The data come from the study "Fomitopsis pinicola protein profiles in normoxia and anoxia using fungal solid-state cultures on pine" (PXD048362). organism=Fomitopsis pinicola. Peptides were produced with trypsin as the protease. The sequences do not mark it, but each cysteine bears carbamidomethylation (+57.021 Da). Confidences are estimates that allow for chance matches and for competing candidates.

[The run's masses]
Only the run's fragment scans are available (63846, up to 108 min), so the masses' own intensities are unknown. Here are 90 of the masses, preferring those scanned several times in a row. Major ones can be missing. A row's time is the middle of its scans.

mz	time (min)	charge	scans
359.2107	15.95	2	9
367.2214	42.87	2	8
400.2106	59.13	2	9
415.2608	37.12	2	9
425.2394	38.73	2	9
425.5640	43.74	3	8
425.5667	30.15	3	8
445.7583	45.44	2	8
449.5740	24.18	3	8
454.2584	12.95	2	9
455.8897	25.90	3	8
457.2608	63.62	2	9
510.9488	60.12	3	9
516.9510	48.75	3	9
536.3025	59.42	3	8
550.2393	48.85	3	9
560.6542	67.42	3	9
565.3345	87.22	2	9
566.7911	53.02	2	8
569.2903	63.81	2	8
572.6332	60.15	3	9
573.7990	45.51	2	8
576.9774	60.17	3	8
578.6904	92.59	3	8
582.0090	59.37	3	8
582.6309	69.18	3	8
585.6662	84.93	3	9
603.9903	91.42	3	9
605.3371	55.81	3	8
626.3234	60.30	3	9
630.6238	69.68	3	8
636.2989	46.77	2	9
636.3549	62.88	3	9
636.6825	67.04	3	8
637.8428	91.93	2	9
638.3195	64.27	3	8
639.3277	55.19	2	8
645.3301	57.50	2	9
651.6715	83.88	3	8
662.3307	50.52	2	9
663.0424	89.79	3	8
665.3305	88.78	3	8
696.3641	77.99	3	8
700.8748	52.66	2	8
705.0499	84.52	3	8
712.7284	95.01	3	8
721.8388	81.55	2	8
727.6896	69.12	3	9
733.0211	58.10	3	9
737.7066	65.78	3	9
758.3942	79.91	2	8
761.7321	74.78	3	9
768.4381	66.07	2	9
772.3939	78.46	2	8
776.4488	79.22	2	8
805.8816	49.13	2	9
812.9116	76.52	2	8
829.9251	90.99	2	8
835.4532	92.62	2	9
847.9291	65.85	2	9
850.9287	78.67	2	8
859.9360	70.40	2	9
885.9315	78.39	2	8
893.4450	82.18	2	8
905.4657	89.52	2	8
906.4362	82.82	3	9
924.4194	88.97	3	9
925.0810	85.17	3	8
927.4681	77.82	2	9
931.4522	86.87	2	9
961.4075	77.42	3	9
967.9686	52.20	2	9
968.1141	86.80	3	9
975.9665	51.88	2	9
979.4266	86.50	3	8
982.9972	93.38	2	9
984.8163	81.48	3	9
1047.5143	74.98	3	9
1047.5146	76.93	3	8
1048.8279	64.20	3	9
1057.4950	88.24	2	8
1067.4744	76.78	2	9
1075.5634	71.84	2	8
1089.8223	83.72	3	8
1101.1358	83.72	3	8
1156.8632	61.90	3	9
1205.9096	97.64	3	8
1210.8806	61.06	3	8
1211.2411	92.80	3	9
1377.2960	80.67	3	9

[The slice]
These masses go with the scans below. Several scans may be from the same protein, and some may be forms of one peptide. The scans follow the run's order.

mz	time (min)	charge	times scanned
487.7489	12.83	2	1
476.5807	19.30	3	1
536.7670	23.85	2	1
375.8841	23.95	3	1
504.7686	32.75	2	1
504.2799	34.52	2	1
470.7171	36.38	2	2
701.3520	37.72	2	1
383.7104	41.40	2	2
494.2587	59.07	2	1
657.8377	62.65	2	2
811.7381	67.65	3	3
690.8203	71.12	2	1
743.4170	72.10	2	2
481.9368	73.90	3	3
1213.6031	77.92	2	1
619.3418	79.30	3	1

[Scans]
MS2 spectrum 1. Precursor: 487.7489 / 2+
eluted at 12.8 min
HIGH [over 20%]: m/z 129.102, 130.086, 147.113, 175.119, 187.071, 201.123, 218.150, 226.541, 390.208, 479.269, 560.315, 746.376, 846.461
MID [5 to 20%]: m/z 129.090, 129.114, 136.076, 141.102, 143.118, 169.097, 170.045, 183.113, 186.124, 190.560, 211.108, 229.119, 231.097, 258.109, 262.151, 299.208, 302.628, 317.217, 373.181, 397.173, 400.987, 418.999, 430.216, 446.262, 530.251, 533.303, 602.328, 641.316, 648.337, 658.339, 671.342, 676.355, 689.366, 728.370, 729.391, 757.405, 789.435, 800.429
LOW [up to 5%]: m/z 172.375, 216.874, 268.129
Peaks accounted for:
y1 +R	175.119
y3 +SQ	390.208
y5 +AV	560.315
y6 +E	689.366
y7 +G	746.376
b2 +EV	229.119
y3-NH3	373.181
y6-H2O	671.342
y7-H2O	728.370
b2-H2O	211.108
b3-H2O	268.129
b4-H2O	397.173
a2	201.123
int(GEA)	258.109
immonium R	129.114
Rank 1: EVGEAVSQR
Chance of being right: 99%
Another precursor seems to contribute: KGITEEVAK (2+, m/z 487.78): y1 147.113, b2 186.124, y2 218.150, b3 299.208, y3 317.217, y4 446.262, b6 658.339, y6 676.355, b7 757.405, y7 789.435, y8 846.461

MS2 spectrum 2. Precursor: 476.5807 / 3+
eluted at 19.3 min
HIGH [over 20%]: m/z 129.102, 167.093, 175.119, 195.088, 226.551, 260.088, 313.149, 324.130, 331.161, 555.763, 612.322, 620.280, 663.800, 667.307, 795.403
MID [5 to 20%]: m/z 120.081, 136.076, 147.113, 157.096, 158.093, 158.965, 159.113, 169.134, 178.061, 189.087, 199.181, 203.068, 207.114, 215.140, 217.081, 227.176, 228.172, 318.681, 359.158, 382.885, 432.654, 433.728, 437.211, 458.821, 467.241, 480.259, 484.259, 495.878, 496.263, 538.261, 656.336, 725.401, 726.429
Peaks accounted for:
y1 +R	175.119
y4 +AYE	538.261
y5 +E	667.307
y6 +K	795.403
y8++ +PV	496.263
b2 +GH	195.088
b3 +E	324.130
b4 +L	437.211
y1-NH3	158.093
a2	167.093
immonium Y	136.076
Rank 1: GHELPVKEAYER
Chance of being right: 99%

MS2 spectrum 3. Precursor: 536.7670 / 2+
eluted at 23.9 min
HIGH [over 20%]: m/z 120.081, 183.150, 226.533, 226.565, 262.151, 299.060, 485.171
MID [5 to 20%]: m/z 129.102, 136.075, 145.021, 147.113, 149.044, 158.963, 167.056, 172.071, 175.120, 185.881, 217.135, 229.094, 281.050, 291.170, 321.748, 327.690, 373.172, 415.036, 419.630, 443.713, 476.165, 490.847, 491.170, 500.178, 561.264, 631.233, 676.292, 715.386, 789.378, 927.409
Peaks accounted for:
y1 +R	175.120
y2 +S	262.151
y5 +SPD	561.264
y6 +D	676.292
y7 +L	789.378
y8++ +P	443.713
Rank 1: VSPLDSPDSR
Chance of being right: 90%

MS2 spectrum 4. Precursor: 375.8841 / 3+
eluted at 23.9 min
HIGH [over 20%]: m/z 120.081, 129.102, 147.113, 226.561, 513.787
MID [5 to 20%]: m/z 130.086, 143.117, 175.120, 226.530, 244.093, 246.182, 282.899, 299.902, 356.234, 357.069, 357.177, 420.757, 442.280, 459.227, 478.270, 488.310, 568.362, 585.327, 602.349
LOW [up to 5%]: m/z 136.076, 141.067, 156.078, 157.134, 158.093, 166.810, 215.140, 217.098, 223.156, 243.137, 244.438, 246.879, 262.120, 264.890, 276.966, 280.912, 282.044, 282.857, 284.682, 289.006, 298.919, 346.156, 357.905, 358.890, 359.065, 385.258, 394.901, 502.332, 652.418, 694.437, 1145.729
Peaks accounted for:
y1 +R	175.120
y3 +PI	385.258
y6++ +GRL	356.234
y7++ +E	420.757
y8++ +D	478.270
y9++ +A	513.787
y1-NH3	158.093
y6-NH3	694.437
a2	143.117
Rank 1: VADEGRLPIR
Chance of being right: 98%

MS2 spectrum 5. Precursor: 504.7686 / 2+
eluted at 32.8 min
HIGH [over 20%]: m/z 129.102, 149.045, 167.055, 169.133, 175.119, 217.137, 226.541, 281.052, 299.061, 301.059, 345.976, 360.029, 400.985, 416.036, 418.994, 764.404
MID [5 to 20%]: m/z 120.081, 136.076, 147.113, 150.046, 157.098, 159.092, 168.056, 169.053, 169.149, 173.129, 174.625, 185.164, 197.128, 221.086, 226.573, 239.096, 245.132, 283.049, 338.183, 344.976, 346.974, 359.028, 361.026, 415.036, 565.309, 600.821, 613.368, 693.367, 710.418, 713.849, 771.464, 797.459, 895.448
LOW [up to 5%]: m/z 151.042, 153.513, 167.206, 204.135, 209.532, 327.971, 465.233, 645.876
Peaks accounted for:
y1 +R	175.119
y2 +Y	338.183
y4 +NI	565.309
y5 +Q	693.367
y6 +A	764.404
y7 +M	895.448
b2 +LM	245.132
a2	217.137
immonium Y	136.076
Rank 1: LMAQNIYR
Chance of being right: 99%

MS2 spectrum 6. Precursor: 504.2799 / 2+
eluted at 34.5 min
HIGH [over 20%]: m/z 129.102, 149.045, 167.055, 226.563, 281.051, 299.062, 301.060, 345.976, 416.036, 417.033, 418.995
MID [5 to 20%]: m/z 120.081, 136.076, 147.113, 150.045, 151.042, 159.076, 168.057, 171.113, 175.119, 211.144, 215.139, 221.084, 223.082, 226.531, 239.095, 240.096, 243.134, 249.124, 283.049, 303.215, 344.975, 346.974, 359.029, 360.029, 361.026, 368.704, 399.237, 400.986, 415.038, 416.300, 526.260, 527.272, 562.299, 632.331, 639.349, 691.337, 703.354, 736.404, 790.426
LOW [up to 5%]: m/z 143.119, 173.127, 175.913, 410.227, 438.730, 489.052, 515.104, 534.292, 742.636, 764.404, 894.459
Peaks accounted for:
y1 +R	175.119
y4 +YST	526.260
y5 +L	639.349
y6 +P	736.404
y6++	368.704
y8 +GT	894.459
b2 +LG	171.113
y7-H2O++	410.227
y8-H2O++	438.730
a2	143.119
immonium Y	136.076
Rank 1: LGTPLYSTR
Chance of being right: 90%

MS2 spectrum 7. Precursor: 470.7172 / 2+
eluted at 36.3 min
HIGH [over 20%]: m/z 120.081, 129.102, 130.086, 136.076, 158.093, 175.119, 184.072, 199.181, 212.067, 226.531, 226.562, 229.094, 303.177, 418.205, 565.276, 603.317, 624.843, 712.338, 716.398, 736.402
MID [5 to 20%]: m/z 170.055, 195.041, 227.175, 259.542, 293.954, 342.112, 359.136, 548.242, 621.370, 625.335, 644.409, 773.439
Peaks accounted for:
y1 +R	175.119
y3 +GA	303.177
y4 +D	418.205
y5 +F	565.276
y6 +F	712.338
b2 +NN	229.094
y1-NH3	158.093
y5-NH3	548.242
b2-NH3	212.067
b3-NH3	359.136
immonium F	120.081
Rank 1: NNFFDGAR
Chance of being right: 99%

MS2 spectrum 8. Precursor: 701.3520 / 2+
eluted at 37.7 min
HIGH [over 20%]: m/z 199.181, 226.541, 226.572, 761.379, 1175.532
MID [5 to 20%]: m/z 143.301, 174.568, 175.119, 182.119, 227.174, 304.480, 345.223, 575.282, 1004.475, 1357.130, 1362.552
Peaks accounted for:
y1 +R	175.119
y3 +VA	345.223
y5 +DD	575.282
y7 +SV	761.379
y9 +NE	1004.475
y11 +GN	1175.532
b2 +IL	227.174
a2	199.181
Rank 1: ILGNNESVDDVAR
Chance of being right: 99%

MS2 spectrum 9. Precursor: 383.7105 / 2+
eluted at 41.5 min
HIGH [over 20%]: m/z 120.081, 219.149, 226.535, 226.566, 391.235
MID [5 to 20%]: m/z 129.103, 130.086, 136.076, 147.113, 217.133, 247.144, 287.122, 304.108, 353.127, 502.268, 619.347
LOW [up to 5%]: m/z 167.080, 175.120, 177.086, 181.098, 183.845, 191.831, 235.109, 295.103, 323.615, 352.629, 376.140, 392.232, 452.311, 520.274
Peaks accounted for: no ion series assigned
Rank 1: unidentified

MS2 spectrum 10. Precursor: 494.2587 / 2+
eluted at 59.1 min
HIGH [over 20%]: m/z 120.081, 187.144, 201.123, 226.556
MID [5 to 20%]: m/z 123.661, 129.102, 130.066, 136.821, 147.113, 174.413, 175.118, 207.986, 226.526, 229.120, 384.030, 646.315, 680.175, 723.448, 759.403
Peaks accounted for: no ion series assigned
Rank 1: none found

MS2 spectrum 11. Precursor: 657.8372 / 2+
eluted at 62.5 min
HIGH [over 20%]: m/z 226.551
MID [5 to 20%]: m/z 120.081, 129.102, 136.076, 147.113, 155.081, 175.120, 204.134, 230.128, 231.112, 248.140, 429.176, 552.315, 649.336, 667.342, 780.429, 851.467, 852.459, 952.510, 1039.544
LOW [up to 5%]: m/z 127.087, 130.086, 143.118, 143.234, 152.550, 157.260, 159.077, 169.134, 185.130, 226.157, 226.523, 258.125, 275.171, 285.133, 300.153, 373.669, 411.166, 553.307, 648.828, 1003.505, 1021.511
Peaks accounted for:
y1 +R	175.120
y4 +LYT	552.315
y5 +D	667.342
y6 +I	780.429
y7 +A	851.467
y8 +T	952.510
y9 +S	1039.544
b2-H2O	258.125
b9-H2O	1021.511
a2	248.140
prec-H2O++	648.828
prec-NH3++	649.336
immonium F	120.081
immonium Y	136.076
Rank 1: QFSTAIDLYTR
Chance of being right: 99%

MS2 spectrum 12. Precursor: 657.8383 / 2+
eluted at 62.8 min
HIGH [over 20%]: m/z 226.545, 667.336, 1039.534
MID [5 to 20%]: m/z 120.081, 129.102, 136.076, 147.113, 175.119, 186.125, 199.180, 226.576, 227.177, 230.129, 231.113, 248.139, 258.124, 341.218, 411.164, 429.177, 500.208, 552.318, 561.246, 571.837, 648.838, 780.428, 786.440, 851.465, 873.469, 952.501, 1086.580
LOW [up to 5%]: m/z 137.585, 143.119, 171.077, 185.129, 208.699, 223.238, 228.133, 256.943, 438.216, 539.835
Same precursor as scan 11 and at about the same time. The peaks in common include scan 11's y1, y4, y5, y6, y7, y8 and y9.
Peaks accounted for:
y1 +R	175.119
y4 +LYT	552.318
y5 +D	667.336
y6 +I	780.428
y7 +A	851.465
y8 +T	952.501
y9 +S	1039.534
b2-H2O	258.124
a2	248.139
prec-H2O++	648.838
immonium F	120.081
immonium Y	136.076
Rank 1: QFSTAIDLYTR
Chance of being right: 99%

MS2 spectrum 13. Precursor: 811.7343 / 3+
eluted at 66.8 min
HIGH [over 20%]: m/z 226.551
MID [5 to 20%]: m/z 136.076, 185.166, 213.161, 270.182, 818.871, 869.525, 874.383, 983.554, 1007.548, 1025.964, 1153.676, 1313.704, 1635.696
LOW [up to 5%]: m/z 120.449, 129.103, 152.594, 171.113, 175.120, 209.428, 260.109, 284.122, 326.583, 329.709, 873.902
Peaks accounted for:
y1 +R	175.120
y14	1635.696
y18++	1025.964
b2 +LG	171.113
b3 +V	270.182
immonium Y	136.076
Rank 1: LGVITSVQPTHATSDMWYAEAR
Chance of being right: 60%

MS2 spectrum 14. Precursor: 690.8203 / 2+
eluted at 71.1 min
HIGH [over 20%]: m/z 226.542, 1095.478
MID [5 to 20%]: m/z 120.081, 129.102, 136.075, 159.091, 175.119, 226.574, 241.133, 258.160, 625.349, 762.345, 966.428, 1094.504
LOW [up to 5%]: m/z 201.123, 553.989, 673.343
Peaks accounted for:
y1 +R	175.119
y6	762.345
y8 +GF	966.428
y9 +E	1095.478
a2	258.160
immonium F	120.081
immonium W	159.091
Rank 1: WVEGFGWDQTR
Chance of being right: 90%

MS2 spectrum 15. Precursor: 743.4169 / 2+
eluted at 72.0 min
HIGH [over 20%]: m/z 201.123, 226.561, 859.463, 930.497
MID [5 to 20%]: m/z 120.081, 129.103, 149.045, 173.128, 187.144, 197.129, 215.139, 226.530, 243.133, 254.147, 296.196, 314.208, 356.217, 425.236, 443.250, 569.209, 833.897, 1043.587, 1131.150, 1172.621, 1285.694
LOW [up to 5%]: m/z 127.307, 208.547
Peaks accounted for:
y9	859.463
y10 +A	930.497
y11 +L	1043.587
y12 +E	1172.621
y13 +L	1285.694
b2 +SI	201.123
b3 +L	314.208
b4 +E	443.250
b3-H2O	296.196
b4-H2O	425.236
a2	173.128
int(LT-CO)	187.144
int(LT-H2O)	197.129
int(LT)	215.139
int(LE)	243.133
int(ILE)	356.217
Rank 1: SILELAPATSGLTGR
Chance of being right: 90%

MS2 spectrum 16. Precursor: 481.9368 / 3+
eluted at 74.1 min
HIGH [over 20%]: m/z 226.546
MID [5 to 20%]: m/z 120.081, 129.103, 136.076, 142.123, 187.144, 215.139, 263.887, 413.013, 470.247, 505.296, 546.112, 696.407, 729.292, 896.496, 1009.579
Peaks accounted for: no ion series assigned
Rank 1: none found

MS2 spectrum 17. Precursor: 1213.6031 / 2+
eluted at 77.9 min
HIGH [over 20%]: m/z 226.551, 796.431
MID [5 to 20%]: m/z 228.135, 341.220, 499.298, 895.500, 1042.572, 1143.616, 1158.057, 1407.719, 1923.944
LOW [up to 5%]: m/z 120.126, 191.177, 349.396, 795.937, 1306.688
Peaks accounted for:
y5	499.298
y8 +PAE	796.431
y9 +V	895.500
y10 +F	1042.572
y11 +T	1143.616
y12 +Y	1306.688
y13 +T	1407.719
b2 +LN	228.135
b3 +L	341.220
Rank 1: LNLYTNGNETYTFVPAEPVGAR
Chance of being right: 90%

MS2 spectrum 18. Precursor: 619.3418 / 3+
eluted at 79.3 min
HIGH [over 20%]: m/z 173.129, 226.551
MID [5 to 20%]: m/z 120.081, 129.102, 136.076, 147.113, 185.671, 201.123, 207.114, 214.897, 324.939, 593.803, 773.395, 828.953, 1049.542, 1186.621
Peaks accounted for:
y6	773.395
y8 +YI	1049.542
y9++ +H	593.803
b2 +TV	201.123
a2	173.129
immonium Y	136.076
Rank 1: TVISGLVHYIPIEQMR
Chance of being right: 90%

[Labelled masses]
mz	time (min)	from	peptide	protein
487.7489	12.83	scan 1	EVGEAVSQR	VWFA domain-containing protein (S8FVH9)
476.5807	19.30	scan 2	GHELPVKEAYER	SAC domain-containing protein (S8E1N2)
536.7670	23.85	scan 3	VSPLDSPDSR	C2 domain-containing protein (S8E776)
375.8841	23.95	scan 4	VADEGRLPIR	Amidohydrolase 3 domain-containing protein (S8FB53)
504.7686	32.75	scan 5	LMAQNIYR	SAC domain-containing protein (S8E1N2)
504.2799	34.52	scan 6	LGTPLYSTR	C2 domain-containing protein (S8E776)
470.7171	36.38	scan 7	NNFFDGAR	SAC domain-containing protein (S8E1N2)
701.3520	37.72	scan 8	ILGNNESVDDVAR	VWFA domain-containing protein (S8FVH9)
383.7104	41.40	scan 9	no label	-
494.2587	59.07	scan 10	no label	-
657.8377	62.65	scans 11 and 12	QFSTAIDLYTR	Uncharacterized protein (S8DTY1)
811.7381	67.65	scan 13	LGVITSVQPTHATSDMWYAEAR (uncertain)	Amidohydrolase 3 domain-containing protein (S8FB53), if the peptide is right
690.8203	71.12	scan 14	WVEGFGWDQTR	Amidohydrolase 3 domain-containing protein (S8FB53)
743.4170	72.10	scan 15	SILELAPATSGLTGR	Alpha-N-acetylglucosaminidase (S8DN00)
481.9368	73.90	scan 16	no label	-
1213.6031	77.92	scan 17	LNLYTNGNETYTFVPAEPVGAR	SAC domain-containing protein (S8E1N2)
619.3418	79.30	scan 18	TVISGLVHYIPIEQMR	tRNA-binding domain-containing protein (S8EQJ2)

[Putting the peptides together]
- Scans 1 and 8: 2 peptides of VWFA domain-containing protein (FOMPIDRAFT_1021480, S8FVH9, Fomitopsis schrenkii). These scans cover residues 255-276 of its 468 residues.
- Scans 2, 5, 7 and 17: 4 peptides of SAC domain-containing protein (FOMPIDRAFT_1164295, S8E1N2, Fomitopsis schrenkii). These scans cover residues 8-29, 87-94, 324-335 and 497-504 of its 659 residues.
- Scans 3 and 6: 2 peptides of C2 domain-containing protein (FOMPIDRAFT_1122278, S8E776, Fomitopsis schrenkii). These scans cover residues 471-479 and 545-554 of its 1129 residues.
- Scans 4 and 14: 2 peptides of Amidohydrolase 3 domain-containing protein (FOMPIDRAFT_1017379, S8FB53, Fomitopsis schrenkii). These scans cover residues 193-203 and 333-342 of its 636 residues. Scan 13 may belong here too.